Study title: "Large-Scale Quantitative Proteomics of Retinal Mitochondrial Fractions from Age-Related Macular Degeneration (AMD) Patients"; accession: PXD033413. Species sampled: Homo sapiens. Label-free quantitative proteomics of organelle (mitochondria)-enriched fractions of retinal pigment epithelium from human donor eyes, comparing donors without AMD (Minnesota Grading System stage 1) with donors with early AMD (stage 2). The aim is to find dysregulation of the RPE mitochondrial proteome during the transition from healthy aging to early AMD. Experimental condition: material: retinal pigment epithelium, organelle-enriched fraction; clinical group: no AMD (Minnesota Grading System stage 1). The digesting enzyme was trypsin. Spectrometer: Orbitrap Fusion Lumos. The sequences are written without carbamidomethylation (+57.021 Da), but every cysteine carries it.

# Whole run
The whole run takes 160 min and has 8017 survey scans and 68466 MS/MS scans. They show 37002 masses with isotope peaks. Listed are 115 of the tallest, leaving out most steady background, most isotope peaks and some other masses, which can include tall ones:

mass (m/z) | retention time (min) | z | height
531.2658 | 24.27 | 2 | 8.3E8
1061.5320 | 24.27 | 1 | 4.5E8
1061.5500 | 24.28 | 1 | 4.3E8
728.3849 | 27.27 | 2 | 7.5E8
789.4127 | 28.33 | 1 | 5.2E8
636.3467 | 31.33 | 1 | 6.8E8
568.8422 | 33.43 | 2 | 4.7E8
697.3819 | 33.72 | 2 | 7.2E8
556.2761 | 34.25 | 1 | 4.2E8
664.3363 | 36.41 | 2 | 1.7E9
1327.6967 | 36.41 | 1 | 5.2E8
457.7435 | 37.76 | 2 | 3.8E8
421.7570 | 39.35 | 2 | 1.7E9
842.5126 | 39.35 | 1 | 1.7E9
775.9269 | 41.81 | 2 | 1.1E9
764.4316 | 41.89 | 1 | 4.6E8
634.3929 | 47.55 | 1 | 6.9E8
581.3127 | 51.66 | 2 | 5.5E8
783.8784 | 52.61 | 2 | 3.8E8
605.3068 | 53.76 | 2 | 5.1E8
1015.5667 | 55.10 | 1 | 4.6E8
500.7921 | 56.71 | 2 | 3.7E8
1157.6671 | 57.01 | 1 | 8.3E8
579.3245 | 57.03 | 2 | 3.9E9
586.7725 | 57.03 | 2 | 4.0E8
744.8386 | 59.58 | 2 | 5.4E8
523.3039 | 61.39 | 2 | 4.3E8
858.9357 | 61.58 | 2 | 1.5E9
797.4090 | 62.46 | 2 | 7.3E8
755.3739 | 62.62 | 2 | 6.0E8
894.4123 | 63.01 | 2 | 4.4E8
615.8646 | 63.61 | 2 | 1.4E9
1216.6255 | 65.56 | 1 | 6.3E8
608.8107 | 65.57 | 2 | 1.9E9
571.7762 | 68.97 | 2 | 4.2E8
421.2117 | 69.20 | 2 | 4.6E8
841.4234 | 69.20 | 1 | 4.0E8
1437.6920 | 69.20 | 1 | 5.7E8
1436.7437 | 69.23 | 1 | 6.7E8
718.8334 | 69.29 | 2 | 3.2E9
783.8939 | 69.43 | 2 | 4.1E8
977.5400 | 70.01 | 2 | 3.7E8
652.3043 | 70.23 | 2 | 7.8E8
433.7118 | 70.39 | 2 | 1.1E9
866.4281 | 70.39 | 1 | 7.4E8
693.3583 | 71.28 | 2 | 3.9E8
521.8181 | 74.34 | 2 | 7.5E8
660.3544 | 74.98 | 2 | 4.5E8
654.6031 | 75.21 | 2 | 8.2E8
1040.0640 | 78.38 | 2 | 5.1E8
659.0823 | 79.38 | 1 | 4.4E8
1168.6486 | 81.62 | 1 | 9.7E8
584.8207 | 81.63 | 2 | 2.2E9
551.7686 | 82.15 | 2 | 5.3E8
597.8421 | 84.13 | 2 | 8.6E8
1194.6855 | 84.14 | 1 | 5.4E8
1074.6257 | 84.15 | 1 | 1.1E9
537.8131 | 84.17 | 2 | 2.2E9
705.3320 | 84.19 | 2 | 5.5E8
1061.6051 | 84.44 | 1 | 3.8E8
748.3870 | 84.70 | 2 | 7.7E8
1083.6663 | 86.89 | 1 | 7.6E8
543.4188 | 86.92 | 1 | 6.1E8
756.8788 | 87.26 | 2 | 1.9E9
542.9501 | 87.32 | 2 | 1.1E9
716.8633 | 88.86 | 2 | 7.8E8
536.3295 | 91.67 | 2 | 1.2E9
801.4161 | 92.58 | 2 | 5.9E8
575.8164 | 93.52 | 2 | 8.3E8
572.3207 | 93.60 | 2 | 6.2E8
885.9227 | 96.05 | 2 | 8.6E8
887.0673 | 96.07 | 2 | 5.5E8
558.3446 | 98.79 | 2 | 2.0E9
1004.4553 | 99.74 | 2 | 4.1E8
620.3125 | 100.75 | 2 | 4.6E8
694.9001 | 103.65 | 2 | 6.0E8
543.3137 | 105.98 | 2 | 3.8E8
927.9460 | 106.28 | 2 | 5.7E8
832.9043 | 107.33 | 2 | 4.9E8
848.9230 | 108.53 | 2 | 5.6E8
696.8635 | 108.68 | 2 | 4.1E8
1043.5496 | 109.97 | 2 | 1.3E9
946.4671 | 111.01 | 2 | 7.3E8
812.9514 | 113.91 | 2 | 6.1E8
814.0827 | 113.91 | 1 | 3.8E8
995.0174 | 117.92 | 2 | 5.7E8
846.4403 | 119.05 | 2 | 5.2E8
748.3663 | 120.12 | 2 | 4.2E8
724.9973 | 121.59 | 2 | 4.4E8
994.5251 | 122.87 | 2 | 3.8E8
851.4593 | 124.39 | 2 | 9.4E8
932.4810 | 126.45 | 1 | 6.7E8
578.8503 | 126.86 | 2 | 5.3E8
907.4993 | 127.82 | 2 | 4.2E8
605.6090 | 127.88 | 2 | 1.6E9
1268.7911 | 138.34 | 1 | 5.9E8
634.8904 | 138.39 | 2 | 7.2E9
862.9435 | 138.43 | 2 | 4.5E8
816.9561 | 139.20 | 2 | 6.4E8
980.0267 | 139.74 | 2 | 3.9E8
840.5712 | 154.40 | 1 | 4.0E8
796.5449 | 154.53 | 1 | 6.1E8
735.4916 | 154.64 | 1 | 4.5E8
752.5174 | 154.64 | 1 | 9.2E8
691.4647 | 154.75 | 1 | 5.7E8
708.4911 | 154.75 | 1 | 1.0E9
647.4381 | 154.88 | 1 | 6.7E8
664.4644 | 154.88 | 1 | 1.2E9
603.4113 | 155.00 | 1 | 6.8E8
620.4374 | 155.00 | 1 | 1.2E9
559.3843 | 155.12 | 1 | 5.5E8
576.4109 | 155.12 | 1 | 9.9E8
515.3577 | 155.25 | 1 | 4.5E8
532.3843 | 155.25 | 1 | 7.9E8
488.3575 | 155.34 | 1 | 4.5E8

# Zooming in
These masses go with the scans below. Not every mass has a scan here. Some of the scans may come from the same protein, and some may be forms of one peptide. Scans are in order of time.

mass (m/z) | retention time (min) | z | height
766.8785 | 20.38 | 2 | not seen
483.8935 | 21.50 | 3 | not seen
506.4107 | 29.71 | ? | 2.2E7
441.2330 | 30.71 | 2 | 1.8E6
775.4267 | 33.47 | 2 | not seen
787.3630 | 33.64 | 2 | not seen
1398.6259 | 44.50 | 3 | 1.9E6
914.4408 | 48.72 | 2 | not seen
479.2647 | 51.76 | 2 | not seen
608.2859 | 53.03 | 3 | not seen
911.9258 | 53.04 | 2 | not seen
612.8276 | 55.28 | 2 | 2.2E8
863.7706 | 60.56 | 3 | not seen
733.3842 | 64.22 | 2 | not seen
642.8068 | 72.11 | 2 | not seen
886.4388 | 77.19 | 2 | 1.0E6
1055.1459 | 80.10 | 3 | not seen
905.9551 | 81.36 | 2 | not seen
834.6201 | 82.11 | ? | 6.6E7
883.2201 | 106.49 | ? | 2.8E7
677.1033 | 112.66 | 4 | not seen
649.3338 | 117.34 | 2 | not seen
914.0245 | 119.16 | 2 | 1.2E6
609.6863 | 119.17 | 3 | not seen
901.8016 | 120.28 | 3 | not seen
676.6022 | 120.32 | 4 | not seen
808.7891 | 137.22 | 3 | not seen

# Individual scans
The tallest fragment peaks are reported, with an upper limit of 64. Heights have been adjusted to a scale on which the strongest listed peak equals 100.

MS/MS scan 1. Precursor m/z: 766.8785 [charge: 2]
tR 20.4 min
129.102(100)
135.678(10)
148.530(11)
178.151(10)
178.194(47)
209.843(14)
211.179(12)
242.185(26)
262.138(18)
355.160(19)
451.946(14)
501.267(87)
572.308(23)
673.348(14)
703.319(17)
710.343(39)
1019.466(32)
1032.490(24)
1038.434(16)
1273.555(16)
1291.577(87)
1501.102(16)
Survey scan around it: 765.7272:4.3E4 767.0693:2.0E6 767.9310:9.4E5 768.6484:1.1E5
Top candidate: LKGSGASSGDTAPAADK [0.90]
Protein: Alpha-1,2-mannosyltransferase ALG9 (ALG9, Q9H6U8)
Peak annotations: 129.10 (y1-H2O), 242.19 (b2), 262.14 (y2), 355.16 (internal PAAD), 501.27 (y5), 572.31 (y6), 673.35 (y7), 710.34 (y16 2+), 1019.47 (y11), 1032.49 (b12), 1273.56 (y15-H2O), 1291.58 (y15)

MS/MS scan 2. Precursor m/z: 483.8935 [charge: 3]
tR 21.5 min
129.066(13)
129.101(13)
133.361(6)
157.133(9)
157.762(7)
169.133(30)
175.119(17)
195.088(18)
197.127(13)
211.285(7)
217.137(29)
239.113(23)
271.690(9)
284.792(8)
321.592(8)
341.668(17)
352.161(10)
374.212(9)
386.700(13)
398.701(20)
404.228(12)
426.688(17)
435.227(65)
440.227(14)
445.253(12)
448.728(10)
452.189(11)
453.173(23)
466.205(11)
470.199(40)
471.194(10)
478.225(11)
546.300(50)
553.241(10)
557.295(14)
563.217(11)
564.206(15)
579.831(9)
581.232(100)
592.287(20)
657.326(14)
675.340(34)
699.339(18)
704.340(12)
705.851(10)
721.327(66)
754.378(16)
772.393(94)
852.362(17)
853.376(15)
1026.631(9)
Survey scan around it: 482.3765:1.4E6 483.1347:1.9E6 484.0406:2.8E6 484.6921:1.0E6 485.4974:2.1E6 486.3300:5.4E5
Top candidate: HGEEQPPETAAQR [0.99]
Protein: ERO1-like protein alpha (ERO1A, Q96HE7)
Peak annotations: 175.12 (y1), 195.09 (b2), 374.21 (y3), 386.70 (y7 2+), 435.23 (y8 2+), 445.25 (y4), 453.17 (b4), 478.23 (p-NH3 3+), 546.30 (y5), 563.22 (b5-H2O), 564.21 (b5-NH3), 581.23 (b5), 657.33 (y6-H2O), 675.34 (y6), 754.38 (y7-H2O), 772.39 (y7)

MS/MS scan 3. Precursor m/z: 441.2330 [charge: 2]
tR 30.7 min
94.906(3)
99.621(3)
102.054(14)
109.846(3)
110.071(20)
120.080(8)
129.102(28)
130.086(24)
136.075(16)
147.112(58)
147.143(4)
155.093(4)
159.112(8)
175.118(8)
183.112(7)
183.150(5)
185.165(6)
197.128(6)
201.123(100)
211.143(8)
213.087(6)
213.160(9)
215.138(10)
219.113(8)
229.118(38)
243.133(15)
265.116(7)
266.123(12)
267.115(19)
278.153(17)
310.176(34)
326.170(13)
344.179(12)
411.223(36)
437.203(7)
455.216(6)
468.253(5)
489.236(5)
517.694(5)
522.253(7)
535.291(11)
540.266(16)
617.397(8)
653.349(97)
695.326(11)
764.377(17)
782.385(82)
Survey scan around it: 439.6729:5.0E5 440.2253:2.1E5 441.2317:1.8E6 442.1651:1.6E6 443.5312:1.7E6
Top candidate: VELETYK [0.99]
Protein: RUN and FYVE domain-containing protein 1 (RUFY1, Q96T51)
Peak annotations: 102.05 (immonium E), 129.10 (y1-H2O), 130.09 (y1-NH3), 136.08 (immonium Y), 147.11 (y1), 201.12 (a2), 215.14 (internal EL-CO), 229.12 (b2), 243.13 (internal EL), 265.12 (internal TY), 310.18 (y2), 326.17 (internal LET-H2O), 344.18 (internal LET), 411.22 (y3), 522.25 (y4-H2O), 540.27 (y4), 653.35 (y5), 764.38 (y6-H2O), 782.39 (y6)

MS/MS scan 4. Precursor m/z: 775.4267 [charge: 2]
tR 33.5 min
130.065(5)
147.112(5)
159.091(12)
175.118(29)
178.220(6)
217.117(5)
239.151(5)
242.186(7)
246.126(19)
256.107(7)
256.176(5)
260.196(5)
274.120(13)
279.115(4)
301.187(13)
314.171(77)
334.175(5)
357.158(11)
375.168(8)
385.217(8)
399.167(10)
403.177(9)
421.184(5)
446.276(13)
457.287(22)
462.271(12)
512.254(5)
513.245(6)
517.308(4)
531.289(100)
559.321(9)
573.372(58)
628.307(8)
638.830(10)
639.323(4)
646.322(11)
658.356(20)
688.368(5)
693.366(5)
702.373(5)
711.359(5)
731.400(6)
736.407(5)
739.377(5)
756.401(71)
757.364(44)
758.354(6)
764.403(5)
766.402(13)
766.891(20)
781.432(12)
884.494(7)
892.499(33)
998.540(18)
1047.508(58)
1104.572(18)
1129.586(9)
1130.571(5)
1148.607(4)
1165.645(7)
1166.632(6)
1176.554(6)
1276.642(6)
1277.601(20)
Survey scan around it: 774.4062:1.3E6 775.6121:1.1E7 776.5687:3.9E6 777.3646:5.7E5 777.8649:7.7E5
Top candidate: VREPPNAKPDWLK [0.99]
Protein: NADH dehydrogenase [ubiquinone] 1 subunit C1, mitochondrial (NDUFC1, O43677)
Peak annotations: 147.11 (y1), 159.09 (immonium W), 239.15 (b2-NH3), 242.19 (y2-H2O), 256.18 (b2), 260.20 (y2), 385.22 (b3), 446.28 (y3), 638.83 (y11-H2O 2+), 639.32 (y11-NH3 2+), 658.36 (y5), 693.37 (b6), 702.37 (b12 2+), 736.41 (a7), 764.40 (b7), 892.50 (b8), 1104.57 (b10), 1148.61 (y10-NH3), 1165.65 (y10)

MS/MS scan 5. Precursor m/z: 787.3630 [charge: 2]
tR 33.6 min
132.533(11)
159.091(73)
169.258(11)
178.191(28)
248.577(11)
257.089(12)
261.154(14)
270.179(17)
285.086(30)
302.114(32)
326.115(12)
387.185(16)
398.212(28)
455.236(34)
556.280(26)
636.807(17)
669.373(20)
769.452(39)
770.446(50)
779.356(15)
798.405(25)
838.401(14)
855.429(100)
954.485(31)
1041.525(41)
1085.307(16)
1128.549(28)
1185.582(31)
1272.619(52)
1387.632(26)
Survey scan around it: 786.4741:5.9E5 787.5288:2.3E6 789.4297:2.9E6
Top candidate: WDSGSSVGEITGHNK [0.99]
Protein: WD repeat-containing protein 1 (WDR1, O75083)
Peak annotations: 159.09 (immonium W), 261.15 (y2), 302.11 (b2), 398.21 (y3), 455.24 (y4), 556.28 (y5), 636.81 (y13 2+), 669.37 (y6), 798.41 (y7), 838.40 (y8-NH3), 855.43 (y8), 954.49 (y9), 1041.53 (y10), 1128.55 (y11), 1185.58 (y12), 1272.62 (y13), 1387.63 (y14)

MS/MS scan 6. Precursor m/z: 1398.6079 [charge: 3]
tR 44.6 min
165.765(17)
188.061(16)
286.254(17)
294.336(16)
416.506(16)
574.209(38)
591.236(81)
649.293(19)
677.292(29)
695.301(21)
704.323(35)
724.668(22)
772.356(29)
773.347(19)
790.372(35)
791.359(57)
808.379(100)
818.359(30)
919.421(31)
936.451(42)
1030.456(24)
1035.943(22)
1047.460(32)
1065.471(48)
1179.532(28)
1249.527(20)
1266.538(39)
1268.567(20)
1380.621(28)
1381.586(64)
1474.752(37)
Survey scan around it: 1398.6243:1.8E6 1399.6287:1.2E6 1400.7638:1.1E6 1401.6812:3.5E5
Top candidate: unidentified

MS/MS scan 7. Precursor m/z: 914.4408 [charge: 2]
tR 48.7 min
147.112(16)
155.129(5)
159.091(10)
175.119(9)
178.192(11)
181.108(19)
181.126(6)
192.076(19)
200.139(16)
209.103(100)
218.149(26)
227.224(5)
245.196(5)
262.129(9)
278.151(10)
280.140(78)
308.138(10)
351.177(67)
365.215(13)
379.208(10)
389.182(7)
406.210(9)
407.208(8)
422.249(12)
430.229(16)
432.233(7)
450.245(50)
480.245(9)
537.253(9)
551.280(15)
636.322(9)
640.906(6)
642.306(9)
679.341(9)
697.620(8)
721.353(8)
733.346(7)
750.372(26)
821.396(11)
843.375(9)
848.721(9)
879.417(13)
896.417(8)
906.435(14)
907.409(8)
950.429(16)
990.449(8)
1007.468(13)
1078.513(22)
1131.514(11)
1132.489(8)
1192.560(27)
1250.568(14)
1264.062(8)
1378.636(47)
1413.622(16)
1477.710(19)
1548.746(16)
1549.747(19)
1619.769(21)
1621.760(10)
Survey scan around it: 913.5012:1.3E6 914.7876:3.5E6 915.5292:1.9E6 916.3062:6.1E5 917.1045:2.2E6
Top candidate: AHAAVWNAQEAQADFAK [0.99]
Protein: AH receptor-interacting protein (AIP, O00170)
Peak annotations: 147.11 (y1), 159.09 (immonium W), 181.11 (a2), 200.14 (y2-H2O), 209.10 (b2), 218.15 (y2), 262.13 (b3-H2O), 280.14 (b3), 351.18 (b4), 365.22 (y3), 379.21 (internal HAAV), 422.25 (a5), 432.23 (b5-H2O), 450.25 (b5), 480.25 (y4), 551.28 (y5), 636.32 (b6), 679.34 (y6), 733.35 (b7-NH3), 750.37 (b7), 821.40 (b8), 879.42 (y8), 990.45 (y9-NH3), 1007.47 (y9), 1078.51 (b10), 1131.51 (b11-H2O), 1192.56 (y11), 1378.64 (y12), 1477.71 (y13), 1548.75 (y14), 1549.75 (y14 13C), 1619.77 (y15)

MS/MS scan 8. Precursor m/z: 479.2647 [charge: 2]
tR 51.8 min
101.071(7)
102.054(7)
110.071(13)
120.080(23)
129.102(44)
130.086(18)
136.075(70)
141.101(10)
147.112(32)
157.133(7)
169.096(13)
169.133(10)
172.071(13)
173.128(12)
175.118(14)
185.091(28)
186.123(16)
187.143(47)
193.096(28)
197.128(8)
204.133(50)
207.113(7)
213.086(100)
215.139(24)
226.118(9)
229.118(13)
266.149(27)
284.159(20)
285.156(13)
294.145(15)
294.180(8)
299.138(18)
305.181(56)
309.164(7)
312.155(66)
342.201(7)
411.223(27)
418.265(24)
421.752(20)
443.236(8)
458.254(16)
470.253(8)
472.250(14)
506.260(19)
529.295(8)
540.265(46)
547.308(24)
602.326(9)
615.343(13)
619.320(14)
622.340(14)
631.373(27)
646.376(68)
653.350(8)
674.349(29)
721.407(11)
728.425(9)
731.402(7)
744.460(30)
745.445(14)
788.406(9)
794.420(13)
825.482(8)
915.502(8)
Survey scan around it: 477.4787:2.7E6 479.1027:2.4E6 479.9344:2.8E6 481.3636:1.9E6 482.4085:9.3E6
Top candidate: VPDVELKSA [0.98]
Protein: Neuroblast differentiation-associated protein AHNAK (AHNAK, Q09666)
Peak annotations: 102.05 (immonium E), 169.13 (a2), 197.13 (b2), 284.16 (a3), 294.15 (b3-H2O), 305.18 (y3), 312.16 (b3), 342.20 (internal VEL), 411.22 (b4), 418.27 (y4), 529.30 (y5-H2O), 540.27 (b5), 547.31 (y5), 646.38 (y6), 653.35 (b6)

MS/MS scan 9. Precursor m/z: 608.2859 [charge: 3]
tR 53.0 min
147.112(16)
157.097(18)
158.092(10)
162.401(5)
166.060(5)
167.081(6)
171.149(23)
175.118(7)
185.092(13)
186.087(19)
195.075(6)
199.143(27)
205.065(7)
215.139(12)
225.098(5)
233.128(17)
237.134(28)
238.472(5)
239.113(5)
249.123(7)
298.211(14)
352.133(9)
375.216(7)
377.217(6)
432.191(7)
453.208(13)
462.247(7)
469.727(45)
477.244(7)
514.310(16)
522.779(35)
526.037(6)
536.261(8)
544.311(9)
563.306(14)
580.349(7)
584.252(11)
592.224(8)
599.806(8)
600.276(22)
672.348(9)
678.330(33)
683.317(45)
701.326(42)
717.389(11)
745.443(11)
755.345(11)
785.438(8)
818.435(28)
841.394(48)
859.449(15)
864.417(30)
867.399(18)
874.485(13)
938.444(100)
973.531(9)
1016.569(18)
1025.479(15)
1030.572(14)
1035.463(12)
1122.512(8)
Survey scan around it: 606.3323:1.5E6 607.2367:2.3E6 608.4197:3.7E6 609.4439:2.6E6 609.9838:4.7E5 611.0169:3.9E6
Top candidate: VHTDFTPSPYDTDSLK [0.99]
Protein: SAM and SH3 domain-containing protein 1 (SASH1, O94885) (or a close relative)
Peak annotations: 147.11 (y1), 157.10 (internal PS-CO), 167.08 (internal PS-H2O), 185.09 (internal PS), 237.13 (b2), 239.11 (internal HT), 249.12 (internal FT), 453.21 (b4), 462.25 (y4), 469.73 (y8 2+), 563.31 (y5), 592.22 (internal PYDTD), 600.28 (b5), 678.33 (y6), 683.32 (b6-H2O), 701.33 (b6), 841.39 (y7), 867.40 (b8-H2O), 938.44 (y8), 1025.48 (y9), 1122.51 (y10)

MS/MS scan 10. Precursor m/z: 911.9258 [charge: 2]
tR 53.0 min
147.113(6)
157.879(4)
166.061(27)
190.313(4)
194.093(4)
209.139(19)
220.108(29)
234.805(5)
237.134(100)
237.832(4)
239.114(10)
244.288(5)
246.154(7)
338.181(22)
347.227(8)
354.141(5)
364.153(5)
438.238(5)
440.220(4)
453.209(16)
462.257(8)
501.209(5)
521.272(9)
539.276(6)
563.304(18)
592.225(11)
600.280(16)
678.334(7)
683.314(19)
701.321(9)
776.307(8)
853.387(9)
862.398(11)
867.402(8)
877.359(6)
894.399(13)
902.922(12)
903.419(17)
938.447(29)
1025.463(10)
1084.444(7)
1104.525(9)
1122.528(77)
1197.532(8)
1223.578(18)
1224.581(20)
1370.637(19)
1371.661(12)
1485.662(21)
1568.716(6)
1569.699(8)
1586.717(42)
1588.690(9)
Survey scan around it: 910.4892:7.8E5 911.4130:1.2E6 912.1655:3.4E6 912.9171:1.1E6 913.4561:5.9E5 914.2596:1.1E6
The same neutral mass as scan 9, in a different charge state and at about the same time. Recurring here: scan 9's b6, y1, y4, y5, y6, y8, y9 and y10.
Top candidate: VHTDFTPSPYDTDSLK [0.99]
Protein: SAM and SH3 domain-containing protein 1 (SASH1, O94885) (or a close relative)
Peak annotations: 147.11 (y1), 209.14 (a2), 237.13 (b2), 239.11 (internal HT), 338.18 (b3), 347.23 (y3), 354.14 (internal HTD), 453.21 (b4), 462.26 (y4), 501.21 (internal HTDF), 563.30 (y5), 592.23 (internal PYDTD), 600.28 (b5), 678.33 (y6), 683.31 (b6-H2O), 701.32 (b6), 853.39 (y15-H2O 2+), 862.40 (y15 2+), 867.40 (b8-H2O), 902.92 (p-H2O 2+), 903.42 (p-NH3 2+), 938.45 (y8), 1025.46 (y9), 1104.53 (y10-H2O), 1122.53 (y10), 1223.58 (y11), 1224.58 (y11 13C), 1370.64 (y12), 1485.66 (y13), 1568.72 (y14-H2O), 1569.70 (y14-NH3), 1586.72 (y14)

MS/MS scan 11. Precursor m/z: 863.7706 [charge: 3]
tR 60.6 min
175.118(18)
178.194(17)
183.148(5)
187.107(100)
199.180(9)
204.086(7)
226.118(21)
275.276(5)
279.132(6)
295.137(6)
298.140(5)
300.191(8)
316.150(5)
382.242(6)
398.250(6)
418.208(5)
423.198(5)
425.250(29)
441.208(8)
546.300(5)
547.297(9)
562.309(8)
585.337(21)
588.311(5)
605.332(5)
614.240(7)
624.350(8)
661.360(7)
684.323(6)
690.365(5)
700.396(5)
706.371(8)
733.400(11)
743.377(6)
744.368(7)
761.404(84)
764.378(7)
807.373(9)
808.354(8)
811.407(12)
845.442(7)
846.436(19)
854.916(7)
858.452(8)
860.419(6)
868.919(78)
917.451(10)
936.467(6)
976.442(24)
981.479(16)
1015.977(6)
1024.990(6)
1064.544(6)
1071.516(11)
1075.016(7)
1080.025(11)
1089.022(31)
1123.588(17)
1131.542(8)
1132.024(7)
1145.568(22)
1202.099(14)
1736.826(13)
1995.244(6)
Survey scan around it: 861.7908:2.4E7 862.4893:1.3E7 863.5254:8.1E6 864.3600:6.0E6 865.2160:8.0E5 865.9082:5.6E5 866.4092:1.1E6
Top candidate: GLARPEHPPPAPTGQDDPQSQLLPA [0.99]
Protein: Endosomal/lysosomal proton channel TMEM175 (TMEM175, Q9BSA9)
Peak annotations: 187.11 (y2), 226.12 (internal PQ), 300.19 (y3), 398.25 (b4), 441.21 (internal PQSQ), 562.31 (b11 2+), 614.24 (internal PTGQDD), 624.35 (b6), 661.36 (b13 2+), 744.37 (b7-NH3), 761.40 (b7), 811.41 (b16 2+), 858.45 (b8), 860.42 (b17-NH3 2+), 868.92 (b17 2+), 917.45 (b18 2+), 981.48 (b19 2+), 1015.98 (b20-H2O 2+), 1024.99 (b20 2+), 1080.03 (b21-H2O 2+), 1089.02 (b21 2+), 1123.59 (b11), 1145.57 (b22 2+), 1202.10 (b23 2+), 1736.83 (b17)

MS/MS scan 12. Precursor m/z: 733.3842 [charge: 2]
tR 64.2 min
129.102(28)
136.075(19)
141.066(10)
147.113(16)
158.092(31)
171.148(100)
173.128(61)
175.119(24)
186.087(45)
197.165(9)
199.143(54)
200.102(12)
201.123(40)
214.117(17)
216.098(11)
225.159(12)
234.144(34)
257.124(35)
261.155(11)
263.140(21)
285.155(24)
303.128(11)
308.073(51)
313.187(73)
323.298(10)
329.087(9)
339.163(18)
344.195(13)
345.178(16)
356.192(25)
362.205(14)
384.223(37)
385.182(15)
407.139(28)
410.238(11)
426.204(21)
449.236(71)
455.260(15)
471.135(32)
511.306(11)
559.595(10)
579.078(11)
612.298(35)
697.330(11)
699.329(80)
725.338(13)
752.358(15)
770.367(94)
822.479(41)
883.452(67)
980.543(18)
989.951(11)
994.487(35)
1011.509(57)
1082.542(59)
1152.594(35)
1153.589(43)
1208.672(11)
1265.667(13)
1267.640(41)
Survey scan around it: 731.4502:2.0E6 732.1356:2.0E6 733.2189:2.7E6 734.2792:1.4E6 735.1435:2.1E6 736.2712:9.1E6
Top candidate: VVNAAQLASYSQSK [0.99]
Protein: Mitochondrial 2-oxoglutarate/malate carrier protein (SLC25A11, Q02978)
Peak annotations: 129.10 (y1-H2O), 136.08 (immonium Y), 147.11 (y1), 158.09 (internal NA-CO), 171.15 (a2), 186.09 (internal NA), 199.14 (b2), 200.10 (internal AQ), 214.12 (internal VN), 216.10 (internal SQ), 234.14 (y2), 257.12 (internal NAA), 285.16 (internal VNA), 303.13 (internal SQS), 313.19 (b3), 344.20 (y3-H2O), 345.18 (y3-NH3), 356.19 (internal VNAA), 362.21 (y3), 384.22 (b4), 385.18 (internal NAAQ), 449.24 (y4), 455.26 (b5), 612.30 (y5), 699.33 (y6), 752.36 (y7-H2O), 770.37 (y7), 883.45 (y8), 994.49 (y9-NH3), 1011.51 (y9), 1082.54 (y10), 1153.59 (y11), 1267.64 (y12)

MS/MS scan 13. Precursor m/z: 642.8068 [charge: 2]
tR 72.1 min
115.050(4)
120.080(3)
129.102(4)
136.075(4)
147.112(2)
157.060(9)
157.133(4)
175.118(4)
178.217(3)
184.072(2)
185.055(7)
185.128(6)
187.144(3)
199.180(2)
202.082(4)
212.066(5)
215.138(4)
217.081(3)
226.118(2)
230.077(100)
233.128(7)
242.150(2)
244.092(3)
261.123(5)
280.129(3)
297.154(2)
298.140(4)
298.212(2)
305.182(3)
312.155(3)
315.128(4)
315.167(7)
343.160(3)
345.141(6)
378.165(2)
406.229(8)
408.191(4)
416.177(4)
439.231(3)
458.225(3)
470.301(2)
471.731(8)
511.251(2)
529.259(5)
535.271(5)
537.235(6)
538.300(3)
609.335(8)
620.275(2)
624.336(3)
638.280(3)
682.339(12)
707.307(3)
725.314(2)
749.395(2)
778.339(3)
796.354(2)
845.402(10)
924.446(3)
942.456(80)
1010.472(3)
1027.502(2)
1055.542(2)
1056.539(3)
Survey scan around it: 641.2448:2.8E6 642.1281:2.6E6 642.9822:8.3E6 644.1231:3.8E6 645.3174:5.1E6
Top candidate: NN(deam)IPYFETSAK [0.75]; N(deam)NIPYFETSAK [0.25]
Too few site-determining ions to place the modification firmly.
Protein: Ras-related protein Rab-7a (RAB7A, P51149)
Peak annotations, taking the likeliest candidate: 120.08 (immonium F), 129.10 (y1-H2O), 136.08 (immonium Y), 147.11 (y1), 202.08 (a2), 212.07 (b2-H2O), 230.08 (b2), 233.13 (internal PY-CO), 261.12 (internal PY), 305.18 (y3), 315.17 (a3), 343.16 (b3), 378.17 (internal FET), 406.23 (y4), 408.19 (internal PYF), 471.73 (y8 2+), 535.27 (y5), 537.24 (internal PYFE), 638.28 (internal PYFET), 682.34 (y6), 725.31 (internal PYFETS), 845.40 (y7), 924.45 (y8-H2O), 942.46 (y8), 1055.54 (y9), 1056.54 (y9 13C)

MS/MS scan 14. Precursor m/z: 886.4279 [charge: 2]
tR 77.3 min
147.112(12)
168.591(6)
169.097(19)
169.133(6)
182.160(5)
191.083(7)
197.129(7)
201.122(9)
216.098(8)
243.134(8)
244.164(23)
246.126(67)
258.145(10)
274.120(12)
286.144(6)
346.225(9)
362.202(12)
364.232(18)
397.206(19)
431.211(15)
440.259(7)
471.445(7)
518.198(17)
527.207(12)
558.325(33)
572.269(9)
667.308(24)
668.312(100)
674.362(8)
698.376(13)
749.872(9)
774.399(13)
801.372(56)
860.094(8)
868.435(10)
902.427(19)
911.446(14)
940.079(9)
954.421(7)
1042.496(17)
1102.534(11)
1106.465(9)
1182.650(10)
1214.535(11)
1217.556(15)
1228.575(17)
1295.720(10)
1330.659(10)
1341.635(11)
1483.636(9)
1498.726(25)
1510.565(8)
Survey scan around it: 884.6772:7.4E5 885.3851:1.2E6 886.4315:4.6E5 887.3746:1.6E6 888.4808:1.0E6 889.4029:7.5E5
Top candidate: CIPALDSLTPANEDQK [0.90]
Protein: 60 kDa heat shock protein, mitochondrial (HSPD1, P10809)
Peak annotations: 147.11 (y1), 246.13 (a2), 258.15 (y2-NH3), 274.12 (b2), 397.21 (internal PALD), 527.21 (internal PANED), 749.87 (y14 2+), 801.37 (y7), 902.43 (y8), 1102.53 (y10), 1217.56 (y11), 1330.66 (y12), 1498.73 (y14)

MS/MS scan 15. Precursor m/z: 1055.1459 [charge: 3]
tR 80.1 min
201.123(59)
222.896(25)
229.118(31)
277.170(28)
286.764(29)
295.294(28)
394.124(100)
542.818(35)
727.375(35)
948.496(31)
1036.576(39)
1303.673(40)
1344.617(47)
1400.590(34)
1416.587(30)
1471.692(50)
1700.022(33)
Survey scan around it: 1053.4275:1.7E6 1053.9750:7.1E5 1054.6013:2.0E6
Top candidate: no reliable match

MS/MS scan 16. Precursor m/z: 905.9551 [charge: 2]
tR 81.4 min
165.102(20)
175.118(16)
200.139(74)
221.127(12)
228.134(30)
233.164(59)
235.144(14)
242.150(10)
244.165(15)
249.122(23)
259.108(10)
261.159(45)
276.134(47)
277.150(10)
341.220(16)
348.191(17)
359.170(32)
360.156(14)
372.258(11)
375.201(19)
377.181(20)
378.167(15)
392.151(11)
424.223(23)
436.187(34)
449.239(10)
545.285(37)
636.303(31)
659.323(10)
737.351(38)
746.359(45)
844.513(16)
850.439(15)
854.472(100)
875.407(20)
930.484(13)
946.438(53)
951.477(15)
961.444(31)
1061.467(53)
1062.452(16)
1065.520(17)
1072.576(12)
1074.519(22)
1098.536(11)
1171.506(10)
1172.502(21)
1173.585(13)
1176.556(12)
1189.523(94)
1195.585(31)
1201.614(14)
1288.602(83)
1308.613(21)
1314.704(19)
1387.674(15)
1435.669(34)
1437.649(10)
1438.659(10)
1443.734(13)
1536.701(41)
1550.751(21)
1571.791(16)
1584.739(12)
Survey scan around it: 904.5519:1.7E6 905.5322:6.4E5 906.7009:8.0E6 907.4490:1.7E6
Top candidate: FIYVDVLSEDEEKPK [0.99]
Protein: SAM and SH3 domain-containing protein 1 (SASH1, O94885)
Peak annotations: 233.16 (a2), 244.17 (y2), 261.16 (b2), 372.26 (y3), 378.17 (internal YVD), 424.22 (b3), 636.30 (y11-NH3 2+), 961.44 (y8), 1074.52 (y9), 1173.59 (y10), 1288.60 (y11), 1387.67 (y12), 1550.75 (y13)
Probably mixed in: FQTFVQDAESNPLCR [z=2] - 175.12 (y1), 276.13 (b2), 377.18 (b3), 545.29 (y4), 659.32 (y5), 746.36 (y6), 946.44 (y8), 1061.47 (y9), 1189.52 (y10), 1536.70 (y13)

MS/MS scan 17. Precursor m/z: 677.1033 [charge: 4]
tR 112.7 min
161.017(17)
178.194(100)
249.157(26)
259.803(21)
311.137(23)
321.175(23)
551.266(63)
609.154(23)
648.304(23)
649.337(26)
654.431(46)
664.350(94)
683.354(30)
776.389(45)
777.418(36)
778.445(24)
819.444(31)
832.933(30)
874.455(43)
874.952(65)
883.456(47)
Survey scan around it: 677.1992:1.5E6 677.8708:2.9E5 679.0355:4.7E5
Top candidate: KLNVSSDTVQHGVEGLTYLLTESSK [0.90]
Protein: COMM domain-containing protein 2 (COMMD2, Q86X83)
Peak annotations: 321.18 (y3), 551.27 (y5), 664.35 (y6), 683.35 (b13 2+), 776.39 (b15 2+), 832.93 (b16 2+), 874.46 (b17-H2O 2+), 874.95 (b17-H2O 2+ 13C), 883.46 (b17 2+)

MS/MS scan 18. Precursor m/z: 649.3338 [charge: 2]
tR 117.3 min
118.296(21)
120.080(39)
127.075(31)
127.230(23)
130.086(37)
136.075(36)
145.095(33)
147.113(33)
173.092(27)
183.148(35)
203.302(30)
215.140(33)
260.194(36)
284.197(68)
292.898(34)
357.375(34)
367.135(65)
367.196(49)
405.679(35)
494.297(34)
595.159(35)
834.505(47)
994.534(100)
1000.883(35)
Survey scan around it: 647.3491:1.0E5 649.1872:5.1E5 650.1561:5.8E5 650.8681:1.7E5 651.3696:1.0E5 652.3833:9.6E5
Top candidate: ATMCNLLAYLK [0.99]
Protein: Interferon-induced protein with tetratricopeptide repeats 2 (IFIT2, P09913)
Peak annotations: 130.09 (y1-NH3), 136.08 (immonium Y), 145.10 (a2), 147.11 (y1), 173.09 (b2), 260.19 (y2), 494.30 (y4), 834.51 (y7), 994.53 (y8)

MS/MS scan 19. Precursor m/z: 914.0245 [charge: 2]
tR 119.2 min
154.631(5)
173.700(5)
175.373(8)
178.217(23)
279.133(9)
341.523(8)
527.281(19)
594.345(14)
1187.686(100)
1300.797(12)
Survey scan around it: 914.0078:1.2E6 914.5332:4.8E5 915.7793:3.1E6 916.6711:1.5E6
Top candidate: AVENLIPPVQHILLDR [0.60]
Protein: WD repeat-containing protein 7 (WDR7, Q9Y4E6), if the peptide is right
Peak annotations: 527.28 (b5), 594.35 (y10 2+), 1187.69 (y10), 1300.80 (y11)

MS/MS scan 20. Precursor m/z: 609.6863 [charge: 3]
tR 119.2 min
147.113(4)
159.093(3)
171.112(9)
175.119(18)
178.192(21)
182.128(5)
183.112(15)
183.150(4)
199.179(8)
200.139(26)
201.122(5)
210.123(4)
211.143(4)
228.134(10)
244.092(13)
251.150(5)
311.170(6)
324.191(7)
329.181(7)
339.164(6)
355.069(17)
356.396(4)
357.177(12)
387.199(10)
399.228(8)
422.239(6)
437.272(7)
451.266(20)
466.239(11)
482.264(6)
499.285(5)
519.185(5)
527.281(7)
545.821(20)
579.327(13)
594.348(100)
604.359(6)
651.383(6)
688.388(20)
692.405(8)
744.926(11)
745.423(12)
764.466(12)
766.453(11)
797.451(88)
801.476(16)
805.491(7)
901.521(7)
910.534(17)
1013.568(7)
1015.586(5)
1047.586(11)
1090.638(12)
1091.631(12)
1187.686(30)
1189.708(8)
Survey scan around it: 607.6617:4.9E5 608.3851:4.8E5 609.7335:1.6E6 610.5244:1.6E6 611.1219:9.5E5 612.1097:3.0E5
Top candidate: AVENLIPPVQHILLDR [0.90]
Protein: WD repeat-containing protein 7 (WDR7, Q9Y4E6)
Peak annotations: 171.11 (b2), 175.12 (y1), 339.16 (internal ENL-H2O), 357.18 (internal ENL), 422.24 (internal PPVQ), 499.29 (y4-NH3), 527.28 (b5), 545.82 (y9 2+), 594.35 (y10 2+), 766.45 (y6), 1090.64 (y9), 1187.69 (y10)

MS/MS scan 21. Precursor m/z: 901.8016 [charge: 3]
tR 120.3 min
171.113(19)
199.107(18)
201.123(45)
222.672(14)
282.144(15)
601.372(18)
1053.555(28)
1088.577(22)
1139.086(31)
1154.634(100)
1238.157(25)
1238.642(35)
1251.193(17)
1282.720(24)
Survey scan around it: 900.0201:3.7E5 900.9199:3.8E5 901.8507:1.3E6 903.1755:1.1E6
Top candidate: EVPTTASSYVDSALKPLFQLQSGHK [0.60]
Protein: Conserved oligomeric Golgi complex subunit 2 (COG2, Q14746), if the peptide is right
Peak annotations: 171.11 (internal PT-CO), 199.11 (internal PT), 201.12 (a2), 1088.58 (y20 2+), 1139.09 (y21 2+), 1154.63 (y10), 1238.16 (y23 2+), 1282.72 (y11)

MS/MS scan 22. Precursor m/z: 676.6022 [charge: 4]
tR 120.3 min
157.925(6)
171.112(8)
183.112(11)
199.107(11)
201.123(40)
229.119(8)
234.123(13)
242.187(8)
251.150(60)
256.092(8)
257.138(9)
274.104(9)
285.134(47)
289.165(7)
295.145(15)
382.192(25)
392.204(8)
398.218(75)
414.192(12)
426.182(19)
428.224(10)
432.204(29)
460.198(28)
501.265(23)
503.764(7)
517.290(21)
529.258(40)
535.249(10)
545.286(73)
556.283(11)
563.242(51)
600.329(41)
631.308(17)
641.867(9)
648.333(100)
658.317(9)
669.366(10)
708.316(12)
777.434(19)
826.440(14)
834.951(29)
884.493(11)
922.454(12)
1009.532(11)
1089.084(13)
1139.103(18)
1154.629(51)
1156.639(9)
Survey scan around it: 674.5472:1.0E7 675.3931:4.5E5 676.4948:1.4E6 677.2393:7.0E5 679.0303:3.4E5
Top candidate: EVPTTASSYVDSALKPLFQLQSGHK [0.90]
Protein: Conserved oligomeric Golgi complex subunit 2 (COG2, Q14746)
Peak annotations: 201.12 (a2), 229.12 (b2), 256.09 (internal DSA-H2O), 274.10 (internal DSA), 428.22 (y4), 556.28 (y5), 641.87 (y11 2+), 669.37 (y6), 777.43 (y14 2+), 826.44 (y15-NH3 2+), 834.95 (y15 2+), 884.49 (y16 2+), 1009.53 (y18 2+), 1139.10 (y21 2+), 1154.63 (y10)

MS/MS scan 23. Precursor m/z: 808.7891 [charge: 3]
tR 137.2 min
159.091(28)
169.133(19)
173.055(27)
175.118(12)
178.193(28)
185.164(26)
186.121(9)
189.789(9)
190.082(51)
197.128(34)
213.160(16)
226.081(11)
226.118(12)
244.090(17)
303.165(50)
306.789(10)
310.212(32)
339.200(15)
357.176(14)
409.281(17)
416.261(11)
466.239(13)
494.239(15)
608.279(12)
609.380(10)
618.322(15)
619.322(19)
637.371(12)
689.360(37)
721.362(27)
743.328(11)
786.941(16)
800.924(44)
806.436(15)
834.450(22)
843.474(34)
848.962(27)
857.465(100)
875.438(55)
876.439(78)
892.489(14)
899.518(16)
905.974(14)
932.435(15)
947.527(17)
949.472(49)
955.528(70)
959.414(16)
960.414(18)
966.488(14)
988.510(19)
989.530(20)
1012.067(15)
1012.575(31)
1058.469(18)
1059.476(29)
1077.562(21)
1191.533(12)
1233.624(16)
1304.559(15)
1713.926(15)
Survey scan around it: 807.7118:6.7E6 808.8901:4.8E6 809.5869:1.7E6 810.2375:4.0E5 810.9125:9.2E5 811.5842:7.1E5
Top candidate: NELHNLLDKPQLQGIPVLVLGN [0.99]
Protein: ADP-ribosylation factor-like protein 8A (ARL8A, Q96BM9) (or a close relative)
Peak annotations: 169.13 (internal PV-CO), 173.06 (y2-NH3), 185.16 (internal VL-CO), 190.08 (y2), 197.13 (internal PV), 213.16 (internal VL), 226.08 (b2-H2O), 226.12 (internal PQ), 244.09 (b2), 303.17 (y3), 310.21 (internal IPV), 339.20 (internal PQL), 357.18 (b3), 409.28 (internal PVLV), 466.24 (b8-H2O 2+), 494.24 (b4), 608.28 (b5), 721.36 (b6), 800.92 (b14 2+), 834.45 (b7), 857.47 (b15 2+), 949.47 (b8), 955.53 (b17 2+), 1012.07 (b18 2+), 1012.58 (b18 2+ 13C), 1077.56 (b9), 1713.93 (b15)

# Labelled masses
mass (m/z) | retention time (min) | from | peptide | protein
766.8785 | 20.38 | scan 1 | LKGSGASSGDTAPAADK | ALG9
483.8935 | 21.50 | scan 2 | HGEEQPPETAAQR | ERO1A
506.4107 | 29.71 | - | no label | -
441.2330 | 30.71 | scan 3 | VELETYK | RUFY1
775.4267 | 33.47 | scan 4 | VREPPNAKPDWLK | NDUFC1
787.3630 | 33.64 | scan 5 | WDSGSSVGEITGHNK | WDR1
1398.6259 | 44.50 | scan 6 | no label | -
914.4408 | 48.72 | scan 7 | AHAAVWNAQEAQADFAK | AIP
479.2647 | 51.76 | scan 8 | VPDVELKSA | AHNAK
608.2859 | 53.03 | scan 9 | VHTDFTPSPYDTDSLK | SASH1 (or a close relative)
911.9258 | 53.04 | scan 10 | VHTDFTPSPYDTDSLK | SASH1 (or a close relative)
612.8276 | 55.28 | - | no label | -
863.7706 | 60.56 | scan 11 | GLARPEHPPPAPTGQDDPQSQLLPA | TMEM175
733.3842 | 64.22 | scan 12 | VVNAAQLASYSQSK | SLC25A11
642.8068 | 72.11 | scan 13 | NN(deam)IPYFETSAK (site uncertain) | RAB7A
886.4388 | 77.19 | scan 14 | CIPALDSLTPANEDQK | HSPD1
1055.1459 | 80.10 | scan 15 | no label | -
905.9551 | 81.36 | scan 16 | FIYVDVLSEDEEKPK | SASH1
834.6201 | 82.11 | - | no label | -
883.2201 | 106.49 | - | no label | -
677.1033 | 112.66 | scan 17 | KLNVSSDTVQHGVEGLTYLLTESSK | COMMD2
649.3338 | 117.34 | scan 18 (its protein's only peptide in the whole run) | ATMCNLLAYLK | IFIT2 (rests on one peptide)
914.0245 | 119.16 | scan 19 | AVENLIPPVQHILLDR (uncertain) | WDR7, if the peptide is right
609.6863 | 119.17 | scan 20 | AVENLIPPVQHILLDR | WDR7
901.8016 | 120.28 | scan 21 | EVPTTASSYVDSALKPLFQLQSGHK (uncertain) | COG2, if the peptide is right
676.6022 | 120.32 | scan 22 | EVPTTASSYVDSALKPLFQLQSGHK | COG2
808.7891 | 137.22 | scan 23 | NELHNLLDKPQLQGIPVLVLGN | ARL8A (or a close relative)

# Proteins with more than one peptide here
- Scans 9, 10 and 16: 2 peptides of SAM and SH3 domain-containing protein 1 (SASH1, O94885). These scans cover residues 561-576 and 607-621 of its 1247 residues. 1 of the peptides could also come from a close relative.